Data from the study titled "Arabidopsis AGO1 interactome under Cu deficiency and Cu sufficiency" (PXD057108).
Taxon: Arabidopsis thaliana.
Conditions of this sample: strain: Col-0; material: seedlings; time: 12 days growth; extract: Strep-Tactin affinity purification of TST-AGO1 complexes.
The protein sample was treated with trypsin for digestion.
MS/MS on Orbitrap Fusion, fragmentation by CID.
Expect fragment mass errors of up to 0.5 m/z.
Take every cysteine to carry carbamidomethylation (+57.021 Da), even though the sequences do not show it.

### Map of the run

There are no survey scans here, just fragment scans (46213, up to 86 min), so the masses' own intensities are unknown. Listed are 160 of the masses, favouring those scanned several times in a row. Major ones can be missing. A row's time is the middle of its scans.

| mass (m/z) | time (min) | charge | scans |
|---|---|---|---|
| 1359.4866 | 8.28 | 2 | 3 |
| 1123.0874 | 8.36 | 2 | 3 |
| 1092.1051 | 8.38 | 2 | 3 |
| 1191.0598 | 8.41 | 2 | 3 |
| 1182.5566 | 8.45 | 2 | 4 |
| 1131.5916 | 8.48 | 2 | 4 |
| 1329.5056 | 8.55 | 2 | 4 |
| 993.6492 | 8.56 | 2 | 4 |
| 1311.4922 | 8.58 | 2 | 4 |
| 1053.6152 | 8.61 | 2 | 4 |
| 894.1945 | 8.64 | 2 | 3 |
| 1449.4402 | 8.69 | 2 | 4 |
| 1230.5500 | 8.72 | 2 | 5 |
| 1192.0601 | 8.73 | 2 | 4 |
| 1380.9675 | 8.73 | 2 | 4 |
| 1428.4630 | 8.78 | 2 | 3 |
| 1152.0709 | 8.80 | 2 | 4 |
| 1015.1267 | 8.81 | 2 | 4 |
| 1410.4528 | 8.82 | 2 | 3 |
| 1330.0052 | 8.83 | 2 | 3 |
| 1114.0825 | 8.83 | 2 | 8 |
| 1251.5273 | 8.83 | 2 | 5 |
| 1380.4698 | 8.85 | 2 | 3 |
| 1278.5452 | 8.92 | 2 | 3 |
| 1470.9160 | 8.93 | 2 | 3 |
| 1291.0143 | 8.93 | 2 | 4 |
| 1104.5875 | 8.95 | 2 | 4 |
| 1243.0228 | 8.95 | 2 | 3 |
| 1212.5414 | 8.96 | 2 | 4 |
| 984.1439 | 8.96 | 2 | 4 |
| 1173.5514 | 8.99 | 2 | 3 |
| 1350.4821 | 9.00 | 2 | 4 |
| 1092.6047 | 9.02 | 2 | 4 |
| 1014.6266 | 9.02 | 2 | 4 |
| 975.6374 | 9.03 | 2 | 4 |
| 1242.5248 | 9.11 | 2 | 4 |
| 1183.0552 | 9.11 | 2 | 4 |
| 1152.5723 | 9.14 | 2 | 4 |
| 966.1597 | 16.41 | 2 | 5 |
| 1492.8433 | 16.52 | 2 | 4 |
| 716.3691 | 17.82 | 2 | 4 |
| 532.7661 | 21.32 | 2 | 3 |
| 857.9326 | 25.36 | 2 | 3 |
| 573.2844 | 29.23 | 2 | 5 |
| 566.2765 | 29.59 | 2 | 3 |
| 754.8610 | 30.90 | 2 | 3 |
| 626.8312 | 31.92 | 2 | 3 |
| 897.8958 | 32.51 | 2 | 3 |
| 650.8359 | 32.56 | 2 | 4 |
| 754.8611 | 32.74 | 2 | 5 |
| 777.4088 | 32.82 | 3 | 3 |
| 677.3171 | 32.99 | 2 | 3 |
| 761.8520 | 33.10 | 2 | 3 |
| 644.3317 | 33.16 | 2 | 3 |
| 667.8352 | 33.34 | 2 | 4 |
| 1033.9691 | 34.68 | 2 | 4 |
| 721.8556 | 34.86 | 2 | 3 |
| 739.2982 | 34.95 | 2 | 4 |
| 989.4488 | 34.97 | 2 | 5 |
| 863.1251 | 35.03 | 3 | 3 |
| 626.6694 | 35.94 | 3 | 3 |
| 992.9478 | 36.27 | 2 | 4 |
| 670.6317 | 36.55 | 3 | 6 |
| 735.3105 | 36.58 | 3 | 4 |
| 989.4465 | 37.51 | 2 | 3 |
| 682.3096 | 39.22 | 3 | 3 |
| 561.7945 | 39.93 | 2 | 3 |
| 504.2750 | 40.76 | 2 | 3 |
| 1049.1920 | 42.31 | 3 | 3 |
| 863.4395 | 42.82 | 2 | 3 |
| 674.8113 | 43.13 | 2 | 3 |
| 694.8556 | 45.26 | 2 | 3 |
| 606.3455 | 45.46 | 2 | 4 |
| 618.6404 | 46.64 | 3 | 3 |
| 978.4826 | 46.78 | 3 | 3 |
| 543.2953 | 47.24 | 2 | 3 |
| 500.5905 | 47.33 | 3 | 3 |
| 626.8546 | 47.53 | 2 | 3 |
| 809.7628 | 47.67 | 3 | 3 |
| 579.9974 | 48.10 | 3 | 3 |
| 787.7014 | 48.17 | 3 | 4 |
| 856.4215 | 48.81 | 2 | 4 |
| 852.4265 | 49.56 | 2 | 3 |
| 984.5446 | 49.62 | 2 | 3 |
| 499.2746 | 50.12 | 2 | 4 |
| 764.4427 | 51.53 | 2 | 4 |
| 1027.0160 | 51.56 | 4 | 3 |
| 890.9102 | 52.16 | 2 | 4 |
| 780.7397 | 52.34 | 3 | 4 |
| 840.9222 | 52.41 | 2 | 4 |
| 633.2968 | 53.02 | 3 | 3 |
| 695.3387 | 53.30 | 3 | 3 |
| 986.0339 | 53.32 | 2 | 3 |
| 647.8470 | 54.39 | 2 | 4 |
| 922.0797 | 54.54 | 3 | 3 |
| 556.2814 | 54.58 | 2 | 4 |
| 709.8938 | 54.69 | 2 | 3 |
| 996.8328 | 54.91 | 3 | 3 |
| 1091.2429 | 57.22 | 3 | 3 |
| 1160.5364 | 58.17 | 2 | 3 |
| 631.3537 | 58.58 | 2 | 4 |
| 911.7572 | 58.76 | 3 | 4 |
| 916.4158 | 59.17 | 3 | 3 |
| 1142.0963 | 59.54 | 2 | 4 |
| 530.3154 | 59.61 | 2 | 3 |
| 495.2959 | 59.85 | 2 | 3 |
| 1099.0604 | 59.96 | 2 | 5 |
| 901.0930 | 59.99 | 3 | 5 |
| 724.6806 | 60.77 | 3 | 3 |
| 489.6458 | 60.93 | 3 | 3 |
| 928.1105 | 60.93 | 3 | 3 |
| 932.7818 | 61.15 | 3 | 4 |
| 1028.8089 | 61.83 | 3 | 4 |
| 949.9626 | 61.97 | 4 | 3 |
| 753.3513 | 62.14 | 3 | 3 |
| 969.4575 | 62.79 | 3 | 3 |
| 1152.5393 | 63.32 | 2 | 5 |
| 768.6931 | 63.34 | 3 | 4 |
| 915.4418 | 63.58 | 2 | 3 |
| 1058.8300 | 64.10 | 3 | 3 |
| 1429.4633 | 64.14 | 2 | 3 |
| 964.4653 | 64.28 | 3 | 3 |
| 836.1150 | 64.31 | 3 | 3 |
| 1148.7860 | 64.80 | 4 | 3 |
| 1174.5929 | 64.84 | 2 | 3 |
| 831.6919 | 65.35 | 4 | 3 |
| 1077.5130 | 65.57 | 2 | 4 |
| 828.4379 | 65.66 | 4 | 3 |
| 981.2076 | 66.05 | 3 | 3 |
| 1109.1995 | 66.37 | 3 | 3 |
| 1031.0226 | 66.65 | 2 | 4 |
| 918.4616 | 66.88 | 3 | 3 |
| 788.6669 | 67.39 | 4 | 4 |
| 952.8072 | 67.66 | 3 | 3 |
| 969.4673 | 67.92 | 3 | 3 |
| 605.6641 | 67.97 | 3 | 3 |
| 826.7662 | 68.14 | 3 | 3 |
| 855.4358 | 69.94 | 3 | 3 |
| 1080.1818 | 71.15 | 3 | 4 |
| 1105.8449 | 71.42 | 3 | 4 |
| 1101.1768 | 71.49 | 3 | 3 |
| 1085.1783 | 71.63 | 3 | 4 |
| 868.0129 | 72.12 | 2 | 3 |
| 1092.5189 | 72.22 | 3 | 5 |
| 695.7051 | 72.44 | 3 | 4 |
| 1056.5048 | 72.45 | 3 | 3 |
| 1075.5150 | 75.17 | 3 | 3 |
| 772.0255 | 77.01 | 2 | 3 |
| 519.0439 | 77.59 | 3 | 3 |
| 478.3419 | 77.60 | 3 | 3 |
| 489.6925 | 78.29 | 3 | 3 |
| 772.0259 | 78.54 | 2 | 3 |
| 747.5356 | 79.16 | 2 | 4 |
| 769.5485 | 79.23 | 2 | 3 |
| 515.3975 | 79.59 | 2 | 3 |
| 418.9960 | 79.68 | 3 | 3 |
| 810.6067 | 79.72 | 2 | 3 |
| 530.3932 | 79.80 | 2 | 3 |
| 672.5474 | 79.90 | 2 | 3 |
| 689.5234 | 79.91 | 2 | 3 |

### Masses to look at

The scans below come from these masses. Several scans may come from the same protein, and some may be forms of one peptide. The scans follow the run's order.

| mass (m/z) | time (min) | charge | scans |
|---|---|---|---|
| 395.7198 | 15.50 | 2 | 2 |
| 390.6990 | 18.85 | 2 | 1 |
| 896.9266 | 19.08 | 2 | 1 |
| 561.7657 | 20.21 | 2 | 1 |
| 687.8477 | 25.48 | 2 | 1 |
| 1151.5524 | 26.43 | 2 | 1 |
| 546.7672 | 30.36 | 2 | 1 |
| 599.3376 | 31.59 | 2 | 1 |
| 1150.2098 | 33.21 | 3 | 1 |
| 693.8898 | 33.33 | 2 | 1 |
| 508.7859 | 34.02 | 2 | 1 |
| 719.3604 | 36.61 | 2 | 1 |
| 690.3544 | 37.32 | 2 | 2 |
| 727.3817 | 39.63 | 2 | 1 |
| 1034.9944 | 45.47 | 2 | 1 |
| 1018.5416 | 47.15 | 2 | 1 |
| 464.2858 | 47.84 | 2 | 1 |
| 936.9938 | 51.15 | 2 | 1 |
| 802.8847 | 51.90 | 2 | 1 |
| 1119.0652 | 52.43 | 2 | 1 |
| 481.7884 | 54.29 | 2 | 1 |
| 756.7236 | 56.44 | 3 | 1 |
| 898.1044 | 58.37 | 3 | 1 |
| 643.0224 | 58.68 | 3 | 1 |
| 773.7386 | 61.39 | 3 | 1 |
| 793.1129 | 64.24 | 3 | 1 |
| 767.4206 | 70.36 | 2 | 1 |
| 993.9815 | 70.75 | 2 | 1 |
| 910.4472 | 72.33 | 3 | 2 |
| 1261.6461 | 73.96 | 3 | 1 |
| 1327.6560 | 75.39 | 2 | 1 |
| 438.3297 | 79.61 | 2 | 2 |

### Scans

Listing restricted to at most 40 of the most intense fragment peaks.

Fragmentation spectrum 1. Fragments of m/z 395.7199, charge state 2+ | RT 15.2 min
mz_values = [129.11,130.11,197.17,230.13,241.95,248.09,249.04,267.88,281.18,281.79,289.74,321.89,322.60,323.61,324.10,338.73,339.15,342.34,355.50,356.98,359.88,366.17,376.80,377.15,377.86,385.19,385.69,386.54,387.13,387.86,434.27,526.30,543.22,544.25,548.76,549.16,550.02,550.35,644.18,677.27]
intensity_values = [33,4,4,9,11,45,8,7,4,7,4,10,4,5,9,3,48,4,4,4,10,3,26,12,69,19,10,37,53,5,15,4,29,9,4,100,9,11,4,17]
Fragment annotation: y1-H2O = 129.11, y2-H2O = 230.13, y2 = 248.09, b6^2 = 322.60, b3-H2O or y6^2 = 339.15, y3 = 377.15, parent-H2O^2 = 387.13, y4 = 434.27, b5-NH3 = 526.30, b5 = 543.22, b5 M+1 = 544.25, y5 = 549.16, y5 M+1 = 550.02, b6 = 644.18, y6 = 677.27
Interpretation: IKDGETK (99%)
Protein: Heat shock 70 kDa protein BIP1 (BIP1, Q9LKR3) (or a close relative)

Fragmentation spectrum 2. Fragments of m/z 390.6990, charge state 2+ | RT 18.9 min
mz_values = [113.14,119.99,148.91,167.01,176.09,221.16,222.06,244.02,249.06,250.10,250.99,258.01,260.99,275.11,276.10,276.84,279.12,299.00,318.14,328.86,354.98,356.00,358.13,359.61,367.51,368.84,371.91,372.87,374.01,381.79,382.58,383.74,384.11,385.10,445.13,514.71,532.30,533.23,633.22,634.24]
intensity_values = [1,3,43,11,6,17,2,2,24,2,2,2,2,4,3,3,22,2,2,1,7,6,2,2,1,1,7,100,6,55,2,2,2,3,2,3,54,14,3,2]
Fragment annotation: a2 = 221.16, b2 = 249.06, y3 = 358.13, parent-H2O^2 = 381.79, y4 = 445.13, y5 = 532.30, y5 M+1 = 533.23, y6 = 633.22
Interpretation: FTSSNPK (99%)
Protein: Flocculation protein (DUF1296) (At3g07660, Q0WUY5)

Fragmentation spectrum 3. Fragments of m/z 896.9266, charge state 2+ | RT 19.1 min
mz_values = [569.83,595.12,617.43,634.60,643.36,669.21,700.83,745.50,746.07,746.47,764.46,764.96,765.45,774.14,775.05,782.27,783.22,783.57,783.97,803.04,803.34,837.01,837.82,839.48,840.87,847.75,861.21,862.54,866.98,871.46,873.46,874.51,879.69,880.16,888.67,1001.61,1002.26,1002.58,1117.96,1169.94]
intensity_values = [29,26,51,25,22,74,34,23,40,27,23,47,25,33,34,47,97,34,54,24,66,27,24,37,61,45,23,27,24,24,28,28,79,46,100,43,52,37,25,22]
Fragment annotation: y5 = 617.43, y6 = 745.50, y14^2 = 803.04, y7 = 873.46, y8 = 1001.61
Interpretation: TSSTNGEDQKQSQNLR (90%)
Protein: Caffeoyl-CoA O-methyltransferase 1 (CCOAOMT1, O49499)

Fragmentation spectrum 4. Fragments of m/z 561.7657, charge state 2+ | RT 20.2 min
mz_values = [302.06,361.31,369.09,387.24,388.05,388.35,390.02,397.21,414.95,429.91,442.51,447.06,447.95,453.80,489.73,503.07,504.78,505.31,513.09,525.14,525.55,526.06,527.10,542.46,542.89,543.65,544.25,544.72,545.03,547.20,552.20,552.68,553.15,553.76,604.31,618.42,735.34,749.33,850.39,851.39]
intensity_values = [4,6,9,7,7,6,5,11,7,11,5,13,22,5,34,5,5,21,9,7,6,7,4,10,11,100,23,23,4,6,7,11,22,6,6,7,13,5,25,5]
Fragment annotation: y8^2 = 489.73, y4 = 505.31, parent-H2O^2 = 552.68, y5 = 604.31, b6 = 618.42, y6 = 735.34, y7 = 850.39, y7 M+1 = 851.39
Interpretation: SGKDMVDNTR (99%)
Protein: Prostaglandin E synthase 2 (C24_LOCUS24223, A0A5S9YBA4)

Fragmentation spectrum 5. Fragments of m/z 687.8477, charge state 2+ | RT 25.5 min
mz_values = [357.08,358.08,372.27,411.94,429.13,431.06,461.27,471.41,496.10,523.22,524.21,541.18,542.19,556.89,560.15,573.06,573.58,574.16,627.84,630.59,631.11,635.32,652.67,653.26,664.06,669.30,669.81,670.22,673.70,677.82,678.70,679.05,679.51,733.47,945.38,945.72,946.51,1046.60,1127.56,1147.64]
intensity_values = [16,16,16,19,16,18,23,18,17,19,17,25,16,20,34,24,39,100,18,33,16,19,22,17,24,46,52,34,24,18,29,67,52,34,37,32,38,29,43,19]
Fragment annotation: y11^2 = 631.11, parent-H2O^2 = 679.05, y6 = 733.47, y8 = 945.38, y9 = 1046.60, b10 = 1127.56, y10 = 1147.64
Interpretation: NLTTPDERAETK (90%)

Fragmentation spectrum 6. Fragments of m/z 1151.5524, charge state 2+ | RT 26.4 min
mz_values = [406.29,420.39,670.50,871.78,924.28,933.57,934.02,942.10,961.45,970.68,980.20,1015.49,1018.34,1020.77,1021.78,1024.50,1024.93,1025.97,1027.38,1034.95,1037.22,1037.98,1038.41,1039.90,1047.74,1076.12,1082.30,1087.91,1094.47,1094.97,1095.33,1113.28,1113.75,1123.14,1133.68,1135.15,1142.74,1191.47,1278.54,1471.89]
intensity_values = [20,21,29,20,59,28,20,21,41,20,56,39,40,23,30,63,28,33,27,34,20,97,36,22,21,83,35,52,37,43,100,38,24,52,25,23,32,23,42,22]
Fragment annotation: y4 = 420.39, y6 = 670.50, b17^2 = 942.10, b9-NH3 = 961.45, b18^2 = 970.68, y9 = 1024.50, y19^2 = 1027.38, b19^2 = 1034.95, y10 = 1095.33, parent-H2O^2 = 1142.74, b12 = 1278.54
Interpretation: FTSSNPKSEQTAPEQHIGESK (90%)
Protein: Flocculation protein (DUF1296) (At3g07660, Q0WUY5)

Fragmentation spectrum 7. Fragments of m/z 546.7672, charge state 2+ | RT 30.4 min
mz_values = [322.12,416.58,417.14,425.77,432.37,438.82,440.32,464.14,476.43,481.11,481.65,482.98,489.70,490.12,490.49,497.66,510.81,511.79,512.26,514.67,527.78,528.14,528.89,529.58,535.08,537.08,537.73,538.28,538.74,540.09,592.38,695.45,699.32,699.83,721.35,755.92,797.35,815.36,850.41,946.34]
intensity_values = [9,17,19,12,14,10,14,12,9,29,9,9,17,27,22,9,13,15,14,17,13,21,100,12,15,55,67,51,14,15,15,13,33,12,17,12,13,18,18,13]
Fragment annotation: y7^2 = 425.77, y4 = 464.14, y8^2 = 490.49, parent-H2O^2 = 537.73, y5 = 592.38, b6-NH3 = 699.32, y6 = 721.35, b7-H2O = 797.35, b7 = 815.36, y7 = 850.41, b8 = 946.34
Interpretation: [Acetyl]-AEEEKSVMK (99%)
Protein: hypothetical protein (At1g68300, A0A178W6R0)

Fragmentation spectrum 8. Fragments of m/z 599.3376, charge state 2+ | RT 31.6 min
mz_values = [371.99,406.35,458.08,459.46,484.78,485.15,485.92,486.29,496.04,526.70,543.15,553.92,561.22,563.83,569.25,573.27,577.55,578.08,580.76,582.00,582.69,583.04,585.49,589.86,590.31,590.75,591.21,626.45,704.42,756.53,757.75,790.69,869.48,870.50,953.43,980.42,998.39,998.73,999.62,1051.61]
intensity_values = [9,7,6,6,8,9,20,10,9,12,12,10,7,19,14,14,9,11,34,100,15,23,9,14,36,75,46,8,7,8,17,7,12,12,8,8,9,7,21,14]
Fragment annotation: y9^2 = 563.83, b5 = 573.27, parent-H2O^2 = 590.75, parent-NH3^2 = 591.21, y6 = 756.53, y7 = 869.48, y8-H2O = 980.42, y8 = 998.39, b9 = 1051.61
Interpretation: AKELMEHLVK (99%)
Protein: Probable phosphoglucomutase, cytoplasmic 1 (At1g23190, O49299)

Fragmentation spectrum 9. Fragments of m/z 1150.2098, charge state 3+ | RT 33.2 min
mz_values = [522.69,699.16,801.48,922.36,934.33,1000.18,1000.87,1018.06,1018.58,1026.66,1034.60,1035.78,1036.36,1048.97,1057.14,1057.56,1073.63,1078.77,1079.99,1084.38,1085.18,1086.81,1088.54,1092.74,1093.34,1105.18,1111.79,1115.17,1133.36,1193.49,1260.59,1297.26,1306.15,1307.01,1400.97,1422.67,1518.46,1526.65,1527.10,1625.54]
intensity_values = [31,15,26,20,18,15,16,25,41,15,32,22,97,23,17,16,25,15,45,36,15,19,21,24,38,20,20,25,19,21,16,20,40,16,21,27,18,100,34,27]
Fragment annotation: y9^2 = 522.69, y7 = 801.48, b9 = 934.33, y29^3 = 1018.58, y20-H2O^2 or y9-H2O = 1026.66, y23^2 or b24-H2O^2 = 1193.49, y11 = 1260.59, y25-H2O^2 = 1297.26, y25^2 = 1306.15, b28-H2O^2 or b28-NH3^2 = 1400.97, y29^2 = 1526.65
Interpretation: KAPVPQSEPEEVSLSSSSSSSSSENEGNEPTRK at M+1 (90%)
Protein: HVA22-like protein i (HVA22I, Q8LE10)

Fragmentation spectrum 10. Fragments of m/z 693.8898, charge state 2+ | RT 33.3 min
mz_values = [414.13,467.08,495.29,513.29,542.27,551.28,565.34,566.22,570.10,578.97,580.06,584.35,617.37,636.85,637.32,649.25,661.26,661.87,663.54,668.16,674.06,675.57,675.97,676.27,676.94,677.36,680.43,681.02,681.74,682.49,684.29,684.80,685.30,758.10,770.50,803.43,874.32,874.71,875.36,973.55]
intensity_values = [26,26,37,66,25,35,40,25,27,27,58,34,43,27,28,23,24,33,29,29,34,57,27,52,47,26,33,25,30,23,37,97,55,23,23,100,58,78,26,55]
Fragment annotation: b4 = 414.13, b5-H2O = 495.29, b5 = 513.29, y10^2 = 551.28, b6 = 584.35, y5 = 617.37, y12^2 = 637.32, parent-H2O^2 = 684.80, b8 = 770.50, y7 = 803.43, y8 = 874.32, y9 = 973.55
Interpretation: LGDKVASVQISNR (99%)
Protein: Heat shock protein 90-6, mitochondrial (HSP90-6, F4JFN3)

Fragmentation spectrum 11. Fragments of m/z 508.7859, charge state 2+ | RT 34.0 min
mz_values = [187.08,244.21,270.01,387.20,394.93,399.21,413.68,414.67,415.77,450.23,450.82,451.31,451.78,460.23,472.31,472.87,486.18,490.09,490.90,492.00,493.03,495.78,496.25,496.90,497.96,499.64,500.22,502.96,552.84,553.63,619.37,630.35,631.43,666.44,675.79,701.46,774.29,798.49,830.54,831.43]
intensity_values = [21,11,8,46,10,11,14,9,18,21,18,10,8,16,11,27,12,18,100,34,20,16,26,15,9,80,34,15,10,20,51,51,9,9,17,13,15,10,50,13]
Fragment annotation: b2 = 187.08, y4 = 387.20, y8^2 = 415.77, y5 = 486.18, parent-H2O^2 = 499.64, b6 = 630.35, b6 M+1 = 631.43, y7 = 701.46, b8 = 798.49, y8 = 830.54, y8 M+1 = 831.43
Interpretation: SVESKVPATV (99%)
Protein: 3-isopropylmalate dehydrogenase 1, chloroplastic (IMDH1, Q9FMT1)

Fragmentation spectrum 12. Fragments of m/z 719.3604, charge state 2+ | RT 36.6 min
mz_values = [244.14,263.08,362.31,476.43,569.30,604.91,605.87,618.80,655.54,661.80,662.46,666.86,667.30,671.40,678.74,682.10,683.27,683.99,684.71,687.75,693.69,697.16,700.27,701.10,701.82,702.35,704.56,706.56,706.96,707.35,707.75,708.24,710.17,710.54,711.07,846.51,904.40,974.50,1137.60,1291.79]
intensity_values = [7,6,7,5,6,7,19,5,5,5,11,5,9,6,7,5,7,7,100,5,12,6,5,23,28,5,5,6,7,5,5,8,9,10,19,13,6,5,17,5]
Fragment annotation: y10^2 = 569.30, y11^2 = 618.80, y12^2 or b6-NH3 = 662.46, a7 = 708.24, parent-H2O^2 = 710.54, y8 = 846.51, y9 = 974.50, y10 = 1137.60, b12 = 1291.79
Interpretation: NSVYQSGFSHALK (99%)
Protein: AMP deaminase (AMPD, O80452)

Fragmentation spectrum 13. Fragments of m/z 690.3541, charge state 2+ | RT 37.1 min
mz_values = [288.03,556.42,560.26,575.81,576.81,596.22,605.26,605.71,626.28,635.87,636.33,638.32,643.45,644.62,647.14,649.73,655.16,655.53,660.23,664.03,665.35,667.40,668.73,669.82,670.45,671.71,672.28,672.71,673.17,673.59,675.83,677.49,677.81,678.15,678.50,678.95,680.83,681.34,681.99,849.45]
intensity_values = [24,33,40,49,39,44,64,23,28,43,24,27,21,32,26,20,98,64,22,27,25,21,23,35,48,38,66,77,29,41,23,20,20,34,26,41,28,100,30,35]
Fragment annotation: y6 = 596.22, y12^2 = 605.26, y13^2 = 655.16, b7-H2O = 667.40, parent-H2O^2 = 681.34, y9 = 849.45
Interpretation: AVVCTGPVAGGYTK (90%)
Protein: Mitochondrial inner membrane protease ATP23 (ATP23, Q9SRP6)

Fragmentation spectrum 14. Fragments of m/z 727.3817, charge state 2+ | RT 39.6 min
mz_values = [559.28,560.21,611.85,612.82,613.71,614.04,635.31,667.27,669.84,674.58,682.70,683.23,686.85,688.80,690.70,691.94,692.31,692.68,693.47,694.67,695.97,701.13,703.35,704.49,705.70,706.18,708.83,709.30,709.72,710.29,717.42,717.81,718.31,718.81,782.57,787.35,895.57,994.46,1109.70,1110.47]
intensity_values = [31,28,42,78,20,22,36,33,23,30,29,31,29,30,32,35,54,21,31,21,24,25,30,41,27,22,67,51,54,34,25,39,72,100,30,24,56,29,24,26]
Fragment annotation: b6 = 559.28, y10^2 = 611.85, y5 = 667.27, parent-H2O^2 = 718.81, y6 = 782.57, b8 = 787.35, y7 = 895.57, y8 = 994.46, y9 = 1109.70
Interpretation: SSGIDVIDKYQTK (99%)
Protein: Mitochondrial import inner membrane translocase subunit TIM50 (TIM50, Q8VYE2)

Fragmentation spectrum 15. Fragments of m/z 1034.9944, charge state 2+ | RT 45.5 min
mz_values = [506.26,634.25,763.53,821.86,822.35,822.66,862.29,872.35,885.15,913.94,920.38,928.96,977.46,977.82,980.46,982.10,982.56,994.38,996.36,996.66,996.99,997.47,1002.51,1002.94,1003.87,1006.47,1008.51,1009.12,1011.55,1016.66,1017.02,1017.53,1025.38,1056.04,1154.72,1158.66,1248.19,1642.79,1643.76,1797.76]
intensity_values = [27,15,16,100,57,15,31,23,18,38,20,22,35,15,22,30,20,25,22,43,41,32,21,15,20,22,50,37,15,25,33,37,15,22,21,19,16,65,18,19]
Fragment annotation: y4 = 506.26, y5 = 634.25, y14^2 = 821.86, y16^2 = 928.96, y9 = 1008.51, y14 = 1642.79, b16 = 1797.76
Interpretation: LVDVPEMNYTSADQPHPR (90%)
Protein: Long chain acyl-CoA synthetase 6, peroxisomal (LACS6, Q8LPS1)

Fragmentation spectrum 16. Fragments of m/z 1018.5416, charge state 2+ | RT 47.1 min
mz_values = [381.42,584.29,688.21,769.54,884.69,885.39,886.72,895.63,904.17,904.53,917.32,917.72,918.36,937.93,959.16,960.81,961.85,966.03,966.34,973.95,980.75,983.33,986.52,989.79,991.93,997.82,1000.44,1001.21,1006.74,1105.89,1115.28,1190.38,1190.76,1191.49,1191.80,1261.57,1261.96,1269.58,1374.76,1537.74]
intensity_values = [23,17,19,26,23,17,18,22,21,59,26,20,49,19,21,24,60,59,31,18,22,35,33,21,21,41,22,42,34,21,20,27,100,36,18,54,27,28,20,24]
Fragment annotation: y3 = 381.42, y12^2 = 688.21, y13^2 = 769.54, y16-H2O^2 = 917.72, y17^2 = 961.85, y10 = 1190.76, y11 = 1261.57, y12 = 1374.76, y13 = 1537.74
Interpretation: LAQGEYIAPEKIENVYAK (90%)
Protein: Long chain acyl-CoA synthetase 6, peroxisomal (LACS6, Q8LPS1)

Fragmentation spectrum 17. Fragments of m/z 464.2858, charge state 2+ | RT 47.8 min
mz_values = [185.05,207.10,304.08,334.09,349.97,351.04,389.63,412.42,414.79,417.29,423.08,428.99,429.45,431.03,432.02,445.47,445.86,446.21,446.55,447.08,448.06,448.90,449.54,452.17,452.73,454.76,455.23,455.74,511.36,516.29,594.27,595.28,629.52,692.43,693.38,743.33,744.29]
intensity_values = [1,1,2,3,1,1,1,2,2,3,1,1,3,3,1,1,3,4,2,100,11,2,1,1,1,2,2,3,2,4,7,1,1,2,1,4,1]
Fragment annotation: y3 = 417.29, y4 = 516.29, y6 = 743.33, y6 M+1 = 744.29
Interpretation: ALNLVLER (90%)
Protein: AMP deaminase (AMPD, O80452)

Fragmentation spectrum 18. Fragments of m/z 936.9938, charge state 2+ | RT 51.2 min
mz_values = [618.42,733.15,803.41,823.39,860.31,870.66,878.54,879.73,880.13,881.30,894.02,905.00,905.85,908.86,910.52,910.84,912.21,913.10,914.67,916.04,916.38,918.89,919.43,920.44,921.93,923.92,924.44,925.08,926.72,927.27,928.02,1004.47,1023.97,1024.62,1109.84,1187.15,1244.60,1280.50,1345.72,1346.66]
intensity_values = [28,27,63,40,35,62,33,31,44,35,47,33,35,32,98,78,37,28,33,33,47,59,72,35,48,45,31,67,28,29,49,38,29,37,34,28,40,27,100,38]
Fragment annotation: y5 = 618.42, y6 = 733.15, y13^2 = 803.41, y14^2 = 860.31, y15^2 = 908.86, parent-H2O^2 = 928.02, y8 = 1024.62, y10 = 1244.60, y11 = 1345.72, y11 M+1 = 1346.66
Interpretation: GPIIFTGYYKDEIQTK (99%)
Protein: Long chain acyl-CoA synthetase 6, peroxisomal (LACS6, Q8LPS1)

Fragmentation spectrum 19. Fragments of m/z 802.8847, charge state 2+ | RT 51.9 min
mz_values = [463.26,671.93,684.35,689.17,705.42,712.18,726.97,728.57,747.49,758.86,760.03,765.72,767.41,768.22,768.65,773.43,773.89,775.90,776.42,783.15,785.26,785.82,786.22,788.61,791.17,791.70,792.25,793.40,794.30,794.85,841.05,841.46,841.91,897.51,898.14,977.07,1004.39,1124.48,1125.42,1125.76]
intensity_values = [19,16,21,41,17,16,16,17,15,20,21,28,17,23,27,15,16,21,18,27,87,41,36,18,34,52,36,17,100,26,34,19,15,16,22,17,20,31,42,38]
Fragment annotation: b4-H2O = 463.26, y6 = 684.35, b7 = 792.25, b7 M+1 = 793.40, y10 = 1124.48
Interpretation: MFTTPTLEASYSTR (90%)
Protein: Cytochrome P450, family 706, subfamily A, polypeptide 1 (CYP706A1, F4JLY4)

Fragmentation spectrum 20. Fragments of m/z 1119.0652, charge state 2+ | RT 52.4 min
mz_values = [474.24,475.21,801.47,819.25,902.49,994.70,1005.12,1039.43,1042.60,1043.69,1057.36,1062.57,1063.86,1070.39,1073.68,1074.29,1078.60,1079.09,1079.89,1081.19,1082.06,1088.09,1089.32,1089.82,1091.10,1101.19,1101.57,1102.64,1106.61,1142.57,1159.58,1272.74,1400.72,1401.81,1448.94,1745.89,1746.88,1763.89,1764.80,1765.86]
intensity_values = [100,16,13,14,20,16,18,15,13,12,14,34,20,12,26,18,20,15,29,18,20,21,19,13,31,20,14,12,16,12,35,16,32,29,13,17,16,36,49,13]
Fragment annotation: y4 = 474.24, y4 M+1 = 475.21, y8 = 902.49, b10 = 1078.60, y10-NH3 = 1142.57, y10 = 1159.58, y11 = 1272.74, y12 = 1400.72, y12 M+1 = 1401.81, b16-H2O = 1745.89, b16 = 1763.89, b16 M+1 = 1764.80
Interpretation: VLYSSSTVQIQEEDALPETK (90%)
Protein: Probable pyridoxal 5'-phosphate synthase subunit PDX2 (PDX2, Q8LAD0)

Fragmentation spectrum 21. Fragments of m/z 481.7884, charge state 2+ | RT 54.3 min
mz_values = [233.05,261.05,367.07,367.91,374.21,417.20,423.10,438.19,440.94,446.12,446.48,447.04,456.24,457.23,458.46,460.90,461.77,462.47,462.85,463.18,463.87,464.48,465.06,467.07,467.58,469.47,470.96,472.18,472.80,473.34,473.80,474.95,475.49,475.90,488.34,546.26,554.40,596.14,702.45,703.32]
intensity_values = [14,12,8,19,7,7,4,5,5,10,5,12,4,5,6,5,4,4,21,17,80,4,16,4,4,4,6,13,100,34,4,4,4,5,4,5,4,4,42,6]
Fragment annotation: a2 = 233.05, b2 = 261.05, y3 = 417.20, b4-H2O = 457.23, parent-H2O^2 = 472.80, y4 = 488.34, b5 = 546.26, y6 = 702.45, y6 M+1 = 703.32
Interpretation: IFTLALER (90%)
Protein: hypothetical protein (At5g44730, A0A178UJ81)

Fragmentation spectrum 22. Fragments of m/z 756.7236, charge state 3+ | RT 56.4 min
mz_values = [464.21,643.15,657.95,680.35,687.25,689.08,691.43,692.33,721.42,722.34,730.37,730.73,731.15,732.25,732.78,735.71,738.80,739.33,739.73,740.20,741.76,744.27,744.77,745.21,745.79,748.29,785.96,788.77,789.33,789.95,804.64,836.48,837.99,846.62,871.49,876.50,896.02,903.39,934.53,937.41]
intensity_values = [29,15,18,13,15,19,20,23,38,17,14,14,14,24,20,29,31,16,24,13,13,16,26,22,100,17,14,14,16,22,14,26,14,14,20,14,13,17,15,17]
Fragment annotation: y4 = 464.21, y7 = 721.42, y7 M+1 = 722.34, y8 = 836.48, b16^2 = 846.62, y17^2 or b17^2 = 903.39, y9 = 937.41
Interpretation: IYADKENGIITLTDSGIGMTR (90%)
Protein: Heat shock protein 90-6, mitochondrial (HSP90-6, F4JFN3)

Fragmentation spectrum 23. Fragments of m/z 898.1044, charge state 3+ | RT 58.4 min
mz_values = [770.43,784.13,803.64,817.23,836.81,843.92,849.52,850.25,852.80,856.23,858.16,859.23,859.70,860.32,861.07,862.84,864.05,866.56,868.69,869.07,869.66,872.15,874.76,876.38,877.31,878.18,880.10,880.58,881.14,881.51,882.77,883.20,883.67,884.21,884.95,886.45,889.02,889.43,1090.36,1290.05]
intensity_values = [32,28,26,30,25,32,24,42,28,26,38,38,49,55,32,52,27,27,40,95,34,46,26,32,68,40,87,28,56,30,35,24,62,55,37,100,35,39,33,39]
Fragment annotation: y16^2 = 770.43, b7 = 886.45
Interpretation: [Gln->pyro-Glu]-QEENWTDPGLGGVSSSGRGGRPPRGR (35%)
Protein: Homeobox-DDT domain protein RLT2 (RLT2, Q9FFH1), if the peptide is right

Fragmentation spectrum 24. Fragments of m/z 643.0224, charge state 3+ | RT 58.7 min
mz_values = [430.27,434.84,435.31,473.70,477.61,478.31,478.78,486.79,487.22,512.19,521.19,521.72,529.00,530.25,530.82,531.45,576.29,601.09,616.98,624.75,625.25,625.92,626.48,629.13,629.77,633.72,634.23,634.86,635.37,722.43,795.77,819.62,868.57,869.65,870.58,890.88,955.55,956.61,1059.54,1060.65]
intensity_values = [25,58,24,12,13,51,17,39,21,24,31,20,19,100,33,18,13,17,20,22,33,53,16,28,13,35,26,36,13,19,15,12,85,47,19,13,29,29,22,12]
Fragment annotation: b8^2 = 430.27, y8^2 = 434.84, y9^2 = 478.31, b9^2 = 486.79, b10^2 = 530.25, y12^2 = 634.86, y8 = 868.57, y8 M+1 = 869.65, b17^2 = 890.88, y9 = 955.55, b10 = 1059.54, b10 M+1 = 1060.65
Interpretation: TGRESQEALSPLVDLALK (90%)
Protein: Probable phosphoglucomutase, cytoplasmic 1 (At1g23190, O49299)

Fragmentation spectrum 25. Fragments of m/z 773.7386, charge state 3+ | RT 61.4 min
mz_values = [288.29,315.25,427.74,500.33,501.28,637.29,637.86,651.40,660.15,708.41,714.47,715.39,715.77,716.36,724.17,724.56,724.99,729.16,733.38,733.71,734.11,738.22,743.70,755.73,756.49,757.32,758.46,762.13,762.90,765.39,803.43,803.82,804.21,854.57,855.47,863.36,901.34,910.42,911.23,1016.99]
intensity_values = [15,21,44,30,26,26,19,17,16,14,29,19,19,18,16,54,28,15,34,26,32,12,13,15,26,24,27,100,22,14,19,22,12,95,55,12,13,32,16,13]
Fragment annotation: y2 = 288.29, y8^2 = 427.74, y4 = 500.33, b13^2 = 660.15, b7 = 714.47, b14-H2O^2 = 724.56, b14^2 = 733.38, y15^2 = 803.82, y8 = 854.57, y8 M+1 = 855.47, b18^2 = 910.42, b20^2 = 1016.99
Interpretation: NKLTGSIPESFGSFPGTVPDLR (90%)
Protein: Polygalacturonase inhibitor 1 (PGIP1, Q9M5J9)

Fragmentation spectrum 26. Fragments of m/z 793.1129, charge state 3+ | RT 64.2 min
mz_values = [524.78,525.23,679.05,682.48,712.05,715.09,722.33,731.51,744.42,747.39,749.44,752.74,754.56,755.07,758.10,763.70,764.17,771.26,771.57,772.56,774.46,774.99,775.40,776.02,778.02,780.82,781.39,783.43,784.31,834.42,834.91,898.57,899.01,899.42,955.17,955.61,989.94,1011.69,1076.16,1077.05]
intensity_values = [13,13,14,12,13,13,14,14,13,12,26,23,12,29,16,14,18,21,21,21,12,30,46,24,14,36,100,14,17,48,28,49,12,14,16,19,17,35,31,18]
Fragment annotation: y15^2 = 834.42, y16^2 = 898.57, y17^2 or b17^2 = 955.17, y18^2 = 1011.69, y19^2 = 1076.16
Interpretation: ILEILQYVAAQSTPRPQPPQK (90%)
Protein: HVA22-like protein i (HVA22I, Q8LE10)

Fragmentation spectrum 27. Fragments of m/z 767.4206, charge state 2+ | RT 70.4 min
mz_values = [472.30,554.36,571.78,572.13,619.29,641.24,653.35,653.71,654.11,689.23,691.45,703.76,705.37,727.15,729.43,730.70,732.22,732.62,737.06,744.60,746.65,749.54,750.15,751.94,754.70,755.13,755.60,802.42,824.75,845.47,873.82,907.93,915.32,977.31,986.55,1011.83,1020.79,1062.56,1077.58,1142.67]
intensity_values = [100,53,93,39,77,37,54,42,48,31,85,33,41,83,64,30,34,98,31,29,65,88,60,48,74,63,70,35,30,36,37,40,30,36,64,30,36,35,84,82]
Fragment annotation: y4 = 472.30, y10^2 = 572.13, y5 = 619.29, y11^2 = 653.35, b6 = 689.23, y6 = 732.62, b7 = 802.42, y7 = 845.47, b8 = 915.32, b9 = 1062.56, y10 = 1142.67
Interpretation: EVYPSLILFPAER (99%)
Protein: Uncharacterized protein (C24_LOCUS13235, A0A5S9XDR6)

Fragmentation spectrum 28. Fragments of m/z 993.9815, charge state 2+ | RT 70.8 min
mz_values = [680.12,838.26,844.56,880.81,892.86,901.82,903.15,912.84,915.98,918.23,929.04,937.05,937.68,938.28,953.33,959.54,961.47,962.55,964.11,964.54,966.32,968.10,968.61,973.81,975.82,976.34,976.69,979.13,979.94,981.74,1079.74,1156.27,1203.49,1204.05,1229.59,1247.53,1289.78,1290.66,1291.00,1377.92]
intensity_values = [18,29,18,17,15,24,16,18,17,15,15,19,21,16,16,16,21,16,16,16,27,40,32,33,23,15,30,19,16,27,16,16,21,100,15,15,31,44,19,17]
Fragment annotation: b10-H2O = 961.47
Interpretation: FMTSGASPLSPEVM[Oxidation]EFLK (15%) or FM[Oxidation]TSGASPLSPEVMEFLK (10%)
Protein: Long chain acyl-CoA synthetase 6, peroxisomal (LACS6, Q8LPS1), if the peptide is right

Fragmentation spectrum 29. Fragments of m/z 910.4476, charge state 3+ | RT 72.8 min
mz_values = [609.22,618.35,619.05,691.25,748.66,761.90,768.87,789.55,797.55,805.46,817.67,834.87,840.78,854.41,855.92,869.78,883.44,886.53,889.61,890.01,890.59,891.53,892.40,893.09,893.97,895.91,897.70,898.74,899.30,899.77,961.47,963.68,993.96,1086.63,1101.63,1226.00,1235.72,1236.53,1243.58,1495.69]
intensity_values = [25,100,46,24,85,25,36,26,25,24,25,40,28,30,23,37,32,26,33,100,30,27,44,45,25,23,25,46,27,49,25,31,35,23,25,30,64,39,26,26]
Fragment annotation: no assignments
Interpretation: no reliable match

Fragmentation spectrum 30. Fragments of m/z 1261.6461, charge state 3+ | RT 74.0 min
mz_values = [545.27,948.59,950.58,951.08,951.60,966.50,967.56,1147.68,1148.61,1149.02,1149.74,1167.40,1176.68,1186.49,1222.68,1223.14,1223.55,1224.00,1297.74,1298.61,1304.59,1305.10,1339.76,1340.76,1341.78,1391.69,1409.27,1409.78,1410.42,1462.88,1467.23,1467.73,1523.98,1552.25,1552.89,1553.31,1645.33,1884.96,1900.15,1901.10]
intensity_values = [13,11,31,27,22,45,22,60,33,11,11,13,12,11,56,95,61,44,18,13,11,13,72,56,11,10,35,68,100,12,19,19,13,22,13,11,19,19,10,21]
Fragment annotation: b11-H2O = 948.59, y17^2 = 950.58, b11 = 966.50, b11 M+1 = 967.56, y10 = 1147.68, y10 M+1 = 1148.61, y33^3 = 1167.40, b13 = 1176.68, y23^2 = 1222.68, y24^2 = 1304.59, b14 = 1339.76, b14 M+1 = 1340.76, y12 = 1391.69, y26^2 = 1409.27, y13 = 1462.88, y29^2 = 1552.25, y17 = 1900.15
Interpretation: IGGGPLGEGLDPLYPGGAFDPLNLAEDPEAFSELKVK (60%)
Protein: Chlorophyll a-b binding protein 2.4, chloroplastic (LHCB2.4, Q9XF87) (or a close relative), if the peptide is right

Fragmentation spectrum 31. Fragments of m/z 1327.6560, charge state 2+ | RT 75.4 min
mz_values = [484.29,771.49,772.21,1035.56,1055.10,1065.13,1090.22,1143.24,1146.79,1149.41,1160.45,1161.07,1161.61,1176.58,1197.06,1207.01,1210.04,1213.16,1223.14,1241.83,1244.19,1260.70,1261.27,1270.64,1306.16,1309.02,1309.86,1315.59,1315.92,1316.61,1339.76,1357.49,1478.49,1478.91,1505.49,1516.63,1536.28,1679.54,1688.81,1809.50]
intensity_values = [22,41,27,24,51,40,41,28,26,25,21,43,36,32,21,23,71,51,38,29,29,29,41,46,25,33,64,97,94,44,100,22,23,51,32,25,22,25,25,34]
Fragment annotation: y7 = 771.49, a12 = 1035.56, y11 = 1161.61, b13 = 1176.58, y13 = 1315.59, b14 = 1339.76, y14 = 1478.91, y16 = 1688.81
Interpretation: IGGGPLGEGLDPLYPGGAFDPLNLAED (60%)
Protein: Chlorophyll a-b binding protein 2.4, chloroplastic (LHCB2.4, Q9XF87) (or a close relative), if the peptide is right

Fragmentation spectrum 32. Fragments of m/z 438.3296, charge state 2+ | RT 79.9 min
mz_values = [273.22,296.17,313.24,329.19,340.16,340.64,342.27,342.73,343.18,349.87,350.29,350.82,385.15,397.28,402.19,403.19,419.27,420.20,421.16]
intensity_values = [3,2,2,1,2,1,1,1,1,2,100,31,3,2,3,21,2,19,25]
Fragment annotation: no assignments
Interpretation: unidentified

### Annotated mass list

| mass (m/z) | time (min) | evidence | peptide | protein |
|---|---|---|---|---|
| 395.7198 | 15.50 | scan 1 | IKDGETK | BIP1 (or a close relative) |
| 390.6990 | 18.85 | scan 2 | FTSSNPK | Flocculation protein (DUF1296) (Q0WUY5) |
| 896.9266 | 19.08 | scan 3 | TSSTNGEDQKQSQNLR | CCOAOMT1 |
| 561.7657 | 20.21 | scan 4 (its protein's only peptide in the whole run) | SGKDMVDNTR | Prostaglandin E synthase 2 (A0A5S9YBA4) (rests on one peptide) |
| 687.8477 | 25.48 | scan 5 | NLTTPDERAETK | - |
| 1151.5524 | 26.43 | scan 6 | FTSSNPKSEQTAPEQHIGESK | Flocculation protein (DUF1296) (Q0WUY5) |
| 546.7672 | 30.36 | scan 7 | [Acetyl]-AEEEKSVMK | hypothetical protein (A0A178W6R0) |
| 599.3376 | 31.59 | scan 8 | AKELMEHLVK | At1g23190 |
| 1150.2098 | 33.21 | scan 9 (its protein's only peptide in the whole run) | KAPVPQSEPEEVSLSSSSSSSSSENEGNEPTRK at M+1 | HVA22I (rests on one peptide) |
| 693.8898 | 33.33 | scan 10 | LGDKVASVQISNR | HSP90-6 |
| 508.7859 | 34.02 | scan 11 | SVESKVPATV | IMDH1 |
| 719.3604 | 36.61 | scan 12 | NSVYQSGFSHALK | AMPD |
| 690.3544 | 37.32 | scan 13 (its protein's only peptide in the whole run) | AVVCTGPVAGGYTK | ATP23 (rests on one peptide) |
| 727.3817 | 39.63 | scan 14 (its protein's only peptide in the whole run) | SSGIDVIDKYQTK | TIM50 (rests on one peptide) |
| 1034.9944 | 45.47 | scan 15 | LVDVPEMNYTSADQPHPR | LACS6 |
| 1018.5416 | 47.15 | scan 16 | LAQGEYIAPEKIENVYAK | LACS6 |
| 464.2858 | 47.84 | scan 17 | ALNLVLER | AMPD |
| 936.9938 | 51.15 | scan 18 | GPIIFTGYYKDEIQTK | LACS6 |
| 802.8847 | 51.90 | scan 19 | MFTTPTLEASYSTR | CYP706A1 |
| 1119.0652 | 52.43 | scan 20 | VLYSSSTVQIQEEDALPETK | PDX2 |
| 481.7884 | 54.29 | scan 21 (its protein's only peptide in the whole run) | IFTLALER | hypothetical protein (A0A178UJ81) (rests on one peptide) |
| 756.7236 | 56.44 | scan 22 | IYADKENGIITLTDSGIGMTR | HSP90-6 |
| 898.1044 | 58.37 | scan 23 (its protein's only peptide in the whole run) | [Gln->pyro-Glu]-QEENWTDPGLGGVSSSGRGGRPPRGR (only a guess) | RLT2, if the peptide is right (rests on one peptide) |
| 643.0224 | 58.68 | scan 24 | TGRESQEALSPLVDLALK | At1g23190 |
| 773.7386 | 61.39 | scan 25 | NKLTGSIPESFGSFPGTVPDLR | PGIP1 |
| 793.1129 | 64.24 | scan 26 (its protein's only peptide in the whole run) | ILEILQYVAAQSTPRPQPPQK | HVA22I (rests on one peptide) |
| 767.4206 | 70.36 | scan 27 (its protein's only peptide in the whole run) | EVYPSLILFPAER | Uncharacterized protein (A0A5S9XDR6) (rests on one peptide) |
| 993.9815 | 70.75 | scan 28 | FMTSGASPLSPEVM[Oxidation]EFLK (only a guess) | LACS6, if the peptide is right |
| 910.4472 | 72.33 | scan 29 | unlabelled | - |
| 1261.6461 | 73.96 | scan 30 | IGGGPLGEGLDPLYPGGAFDPLNLAEDPEAFSELKVK (uncertain) | LHCB2.4 (or a close relative), if the peptide is right |
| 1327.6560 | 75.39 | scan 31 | IGGGPLGEGLDPLYPGGAFDPLNLAED (uncertain) | LHCB2.4 (or a close relative), if the peptide is right |
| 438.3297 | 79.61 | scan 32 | unlabelled | - |

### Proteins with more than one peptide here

- Scans 2 and 6: 2 peptides of Flocculation protein (DUF1296) (At3g07660, Q0WUY5). These scans cover residues 231-251 of its 841 residues.
- Scans 8 and 24: 2 peptides of Probable phosphoglucomutase, cytoplasmic 1 (At1g23190, O49299). These scans cover residues 458-467 and 549-566 of its 583 residues.
- Scans 9 and 26: 2 peptides of HVA22-like protein i (HVA22I, Q8LE10). These scans cover residues 135-155 and 169-201 of its 296 residues.
- Scans 10 and 22: 2 peptides of Heat shock protein 90-6, mitochondrial (HSP90-6, F4JFN3). These scans cover residues 157-177 and 643-655 of its 799 residues.
- Scans 12 and 17: 2 peptides of AMP deaminase (AMPD, O80452). These scans cover residues 30-37 and 772-784 of its 839 residues.
- Scans 15, 16 and 18: 3 peptides of Long chain acyl-CoA synthetase 6, peroxisomal (LACS6, Q8LPS1). These scans cover residues 481-498, 505-520 and 555-572 of its 701 residues. Scan 28 may belong here too.